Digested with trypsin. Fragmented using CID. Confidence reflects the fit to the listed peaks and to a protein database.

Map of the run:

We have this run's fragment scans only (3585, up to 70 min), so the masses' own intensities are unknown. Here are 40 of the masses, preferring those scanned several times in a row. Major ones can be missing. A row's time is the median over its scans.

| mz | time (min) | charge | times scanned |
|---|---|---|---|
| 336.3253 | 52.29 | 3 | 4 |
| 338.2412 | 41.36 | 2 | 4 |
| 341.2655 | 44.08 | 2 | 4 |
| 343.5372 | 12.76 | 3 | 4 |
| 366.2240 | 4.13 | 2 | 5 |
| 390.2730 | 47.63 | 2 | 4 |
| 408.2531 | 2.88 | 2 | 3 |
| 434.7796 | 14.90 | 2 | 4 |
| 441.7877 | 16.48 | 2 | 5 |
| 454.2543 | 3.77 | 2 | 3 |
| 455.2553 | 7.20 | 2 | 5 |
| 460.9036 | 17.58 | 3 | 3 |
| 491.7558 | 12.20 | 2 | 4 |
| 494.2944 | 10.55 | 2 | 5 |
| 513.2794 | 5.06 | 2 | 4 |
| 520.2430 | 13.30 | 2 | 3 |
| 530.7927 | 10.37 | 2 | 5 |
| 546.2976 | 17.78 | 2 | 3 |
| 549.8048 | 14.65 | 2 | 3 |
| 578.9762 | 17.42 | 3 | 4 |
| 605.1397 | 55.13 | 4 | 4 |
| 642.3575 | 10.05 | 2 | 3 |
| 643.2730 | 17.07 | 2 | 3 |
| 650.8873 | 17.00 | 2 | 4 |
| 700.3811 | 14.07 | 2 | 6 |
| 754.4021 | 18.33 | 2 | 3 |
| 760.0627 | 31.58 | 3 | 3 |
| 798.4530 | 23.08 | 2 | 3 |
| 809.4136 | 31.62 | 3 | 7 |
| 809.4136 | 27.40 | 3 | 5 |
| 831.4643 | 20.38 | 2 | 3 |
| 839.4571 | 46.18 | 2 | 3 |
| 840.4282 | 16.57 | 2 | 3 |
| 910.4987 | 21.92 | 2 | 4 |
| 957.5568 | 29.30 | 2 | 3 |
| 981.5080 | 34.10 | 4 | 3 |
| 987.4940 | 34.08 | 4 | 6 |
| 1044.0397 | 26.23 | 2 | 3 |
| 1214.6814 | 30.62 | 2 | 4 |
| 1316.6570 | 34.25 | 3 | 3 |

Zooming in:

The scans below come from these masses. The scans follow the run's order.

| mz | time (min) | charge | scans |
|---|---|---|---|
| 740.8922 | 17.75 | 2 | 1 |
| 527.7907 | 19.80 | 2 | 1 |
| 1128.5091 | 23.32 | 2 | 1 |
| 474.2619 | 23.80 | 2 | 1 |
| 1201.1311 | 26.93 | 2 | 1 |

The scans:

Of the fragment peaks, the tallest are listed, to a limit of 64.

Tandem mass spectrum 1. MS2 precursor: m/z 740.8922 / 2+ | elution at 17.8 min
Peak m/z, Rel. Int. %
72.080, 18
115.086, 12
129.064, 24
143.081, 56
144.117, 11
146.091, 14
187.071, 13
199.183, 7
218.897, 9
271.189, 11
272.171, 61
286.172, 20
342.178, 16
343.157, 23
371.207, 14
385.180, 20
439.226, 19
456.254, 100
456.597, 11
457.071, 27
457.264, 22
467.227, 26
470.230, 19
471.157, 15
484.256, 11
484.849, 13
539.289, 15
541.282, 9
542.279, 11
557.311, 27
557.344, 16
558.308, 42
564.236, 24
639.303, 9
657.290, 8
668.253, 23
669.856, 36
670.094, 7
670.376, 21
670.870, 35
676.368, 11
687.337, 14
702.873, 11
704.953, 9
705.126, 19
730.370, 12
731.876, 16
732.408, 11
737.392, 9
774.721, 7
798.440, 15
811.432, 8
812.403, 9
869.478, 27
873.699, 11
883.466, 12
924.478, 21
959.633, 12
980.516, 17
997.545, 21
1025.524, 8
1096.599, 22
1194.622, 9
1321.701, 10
Proposed peptide: [+43.0058]-VAGNVQAQITPSPR
Est. probability: 90%
Ions assigned: y2 = 272.171, y4 = 456.254, y5 = 557.311, y6 = 670.376, y7 = 798.440, y8 = 869.478, y9 = 997.545, y10 = 1096.599, y13^2 = 669.856, b1 = 143.081, b4 = 385.180, b5 = 484.256, b9 = 924.478, b10 = 1025.524, y3-17 = 342.178, y4-17 = 439.226, y5-18 = 539.289, y9-17 = 980.516, y13-17 = 1321.701, b5-17 = 467.227, a1 = 115.086, precursor-18^2 = 731.876, internal AG = 129.064, imm V = 72.080

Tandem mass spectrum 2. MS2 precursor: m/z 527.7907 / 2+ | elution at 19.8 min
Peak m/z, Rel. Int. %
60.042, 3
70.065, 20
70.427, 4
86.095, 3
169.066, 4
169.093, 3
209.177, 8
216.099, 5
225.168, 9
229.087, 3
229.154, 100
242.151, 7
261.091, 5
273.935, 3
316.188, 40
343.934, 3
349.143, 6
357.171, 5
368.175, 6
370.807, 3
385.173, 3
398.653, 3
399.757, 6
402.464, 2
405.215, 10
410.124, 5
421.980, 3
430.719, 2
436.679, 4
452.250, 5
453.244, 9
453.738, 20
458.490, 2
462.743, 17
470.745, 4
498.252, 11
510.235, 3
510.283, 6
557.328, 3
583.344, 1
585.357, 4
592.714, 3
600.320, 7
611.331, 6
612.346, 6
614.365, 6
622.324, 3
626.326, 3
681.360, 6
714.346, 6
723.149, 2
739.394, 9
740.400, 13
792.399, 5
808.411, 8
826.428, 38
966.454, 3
Proposed peptide: IPASELQSPI
Est. probability: 40%
Ions assigned: y2 = 229.154, y3 = 316.188, y5 = 557.328, b5 = 498.252, b6 = 611.331, b7 = 739.394, b8 = 826.428, b8-18 = 808.411, a6 = 583.344, internal QS = 216.099, internal LQ = 242.151, internal PASE = 385.173, imm P = 70.065, imm L/I = 86.095

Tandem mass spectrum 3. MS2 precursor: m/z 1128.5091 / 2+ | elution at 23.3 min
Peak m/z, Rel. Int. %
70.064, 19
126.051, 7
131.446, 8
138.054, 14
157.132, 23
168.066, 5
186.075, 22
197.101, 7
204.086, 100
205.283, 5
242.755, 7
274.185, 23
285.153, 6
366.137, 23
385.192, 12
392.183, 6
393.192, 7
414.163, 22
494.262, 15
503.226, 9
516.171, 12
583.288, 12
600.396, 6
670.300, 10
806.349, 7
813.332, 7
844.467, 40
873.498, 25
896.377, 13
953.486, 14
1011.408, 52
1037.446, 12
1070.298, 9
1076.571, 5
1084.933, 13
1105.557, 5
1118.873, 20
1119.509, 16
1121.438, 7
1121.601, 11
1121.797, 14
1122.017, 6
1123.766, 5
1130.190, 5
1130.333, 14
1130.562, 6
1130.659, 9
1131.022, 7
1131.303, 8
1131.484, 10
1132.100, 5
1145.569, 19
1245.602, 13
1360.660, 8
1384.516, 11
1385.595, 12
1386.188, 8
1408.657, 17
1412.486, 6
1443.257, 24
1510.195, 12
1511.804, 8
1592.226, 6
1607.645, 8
Proposed peptide: IGNIYAPEDC[+57.0215]PDLC[+57.0215]VNIVR, carrying a potassium ion in place of a proton (+37.956 Da) at an undetermined site
Est. probability: 35%
Ions assigned: y2 = 274.185, y7 = 873.498, y10 = 1245.602, b3 = 285.153, b8 = 896.377, b9 = 1011.408, y13-17 = 1607.645, precursor-18^2 = 1119.509, imm P = 70.064

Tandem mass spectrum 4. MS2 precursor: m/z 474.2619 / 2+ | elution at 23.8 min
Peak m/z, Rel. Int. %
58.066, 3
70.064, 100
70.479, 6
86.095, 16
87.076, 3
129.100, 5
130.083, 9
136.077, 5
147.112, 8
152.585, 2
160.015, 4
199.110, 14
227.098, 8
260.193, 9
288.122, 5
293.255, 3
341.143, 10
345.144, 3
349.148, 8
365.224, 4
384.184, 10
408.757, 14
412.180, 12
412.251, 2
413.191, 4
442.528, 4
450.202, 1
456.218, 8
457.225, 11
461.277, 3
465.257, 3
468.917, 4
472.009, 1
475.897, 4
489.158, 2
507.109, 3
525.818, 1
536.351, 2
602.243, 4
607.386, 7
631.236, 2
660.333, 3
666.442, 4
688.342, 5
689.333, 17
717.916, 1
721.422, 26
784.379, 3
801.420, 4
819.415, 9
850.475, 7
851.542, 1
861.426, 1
Proposed peptide: PENAYLLK
Est. probability: 99%
Ions assigned: y1 = 147.112, y2 = 260.193, y4 = 536.351, y5 = 607.386, y6 = 721.422, y7 = 850.475, b3 = 341.143, b4 = 412.180, b6 = 688.342, b7 = 801.420, b7-17 = 784.379, a2 = 199.110, a6 = 660.333, precursor-18^2 = 465.257, internal NAY = 349.148, internal AYLL = 461.277, imm P = 70.064, imm L/I = 86.095, imm Y = 136.077

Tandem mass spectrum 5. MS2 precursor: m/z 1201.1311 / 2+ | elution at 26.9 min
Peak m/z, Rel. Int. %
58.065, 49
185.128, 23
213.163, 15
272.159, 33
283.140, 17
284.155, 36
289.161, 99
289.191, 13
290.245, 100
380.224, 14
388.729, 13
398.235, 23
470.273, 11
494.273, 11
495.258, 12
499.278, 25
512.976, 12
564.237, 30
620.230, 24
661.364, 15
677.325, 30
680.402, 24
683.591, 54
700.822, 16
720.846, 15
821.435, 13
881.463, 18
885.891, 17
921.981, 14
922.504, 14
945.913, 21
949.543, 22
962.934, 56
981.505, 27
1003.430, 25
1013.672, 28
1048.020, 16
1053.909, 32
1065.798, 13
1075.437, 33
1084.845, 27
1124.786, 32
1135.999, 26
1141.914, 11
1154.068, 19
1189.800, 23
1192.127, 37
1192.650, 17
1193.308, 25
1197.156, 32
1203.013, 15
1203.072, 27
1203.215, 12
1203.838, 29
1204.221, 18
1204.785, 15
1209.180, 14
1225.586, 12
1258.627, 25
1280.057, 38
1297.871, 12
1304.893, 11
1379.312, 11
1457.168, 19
Proposed peptide: unknown

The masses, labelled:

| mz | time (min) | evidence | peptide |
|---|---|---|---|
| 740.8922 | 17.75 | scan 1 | [+43.0058]-VAGNVQAQITPSPR |
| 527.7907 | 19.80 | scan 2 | IPASELQSPI (only a guess) |
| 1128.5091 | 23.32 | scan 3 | IGNIYAPEDC[+57.0215]PDLC[+57.0215]VNIVR plus a potassium ion in place of a proton (+37.956 Da), site not determined (only a guess) |
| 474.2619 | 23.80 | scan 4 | PENAYLLK |
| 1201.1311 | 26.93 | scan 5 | unassigned |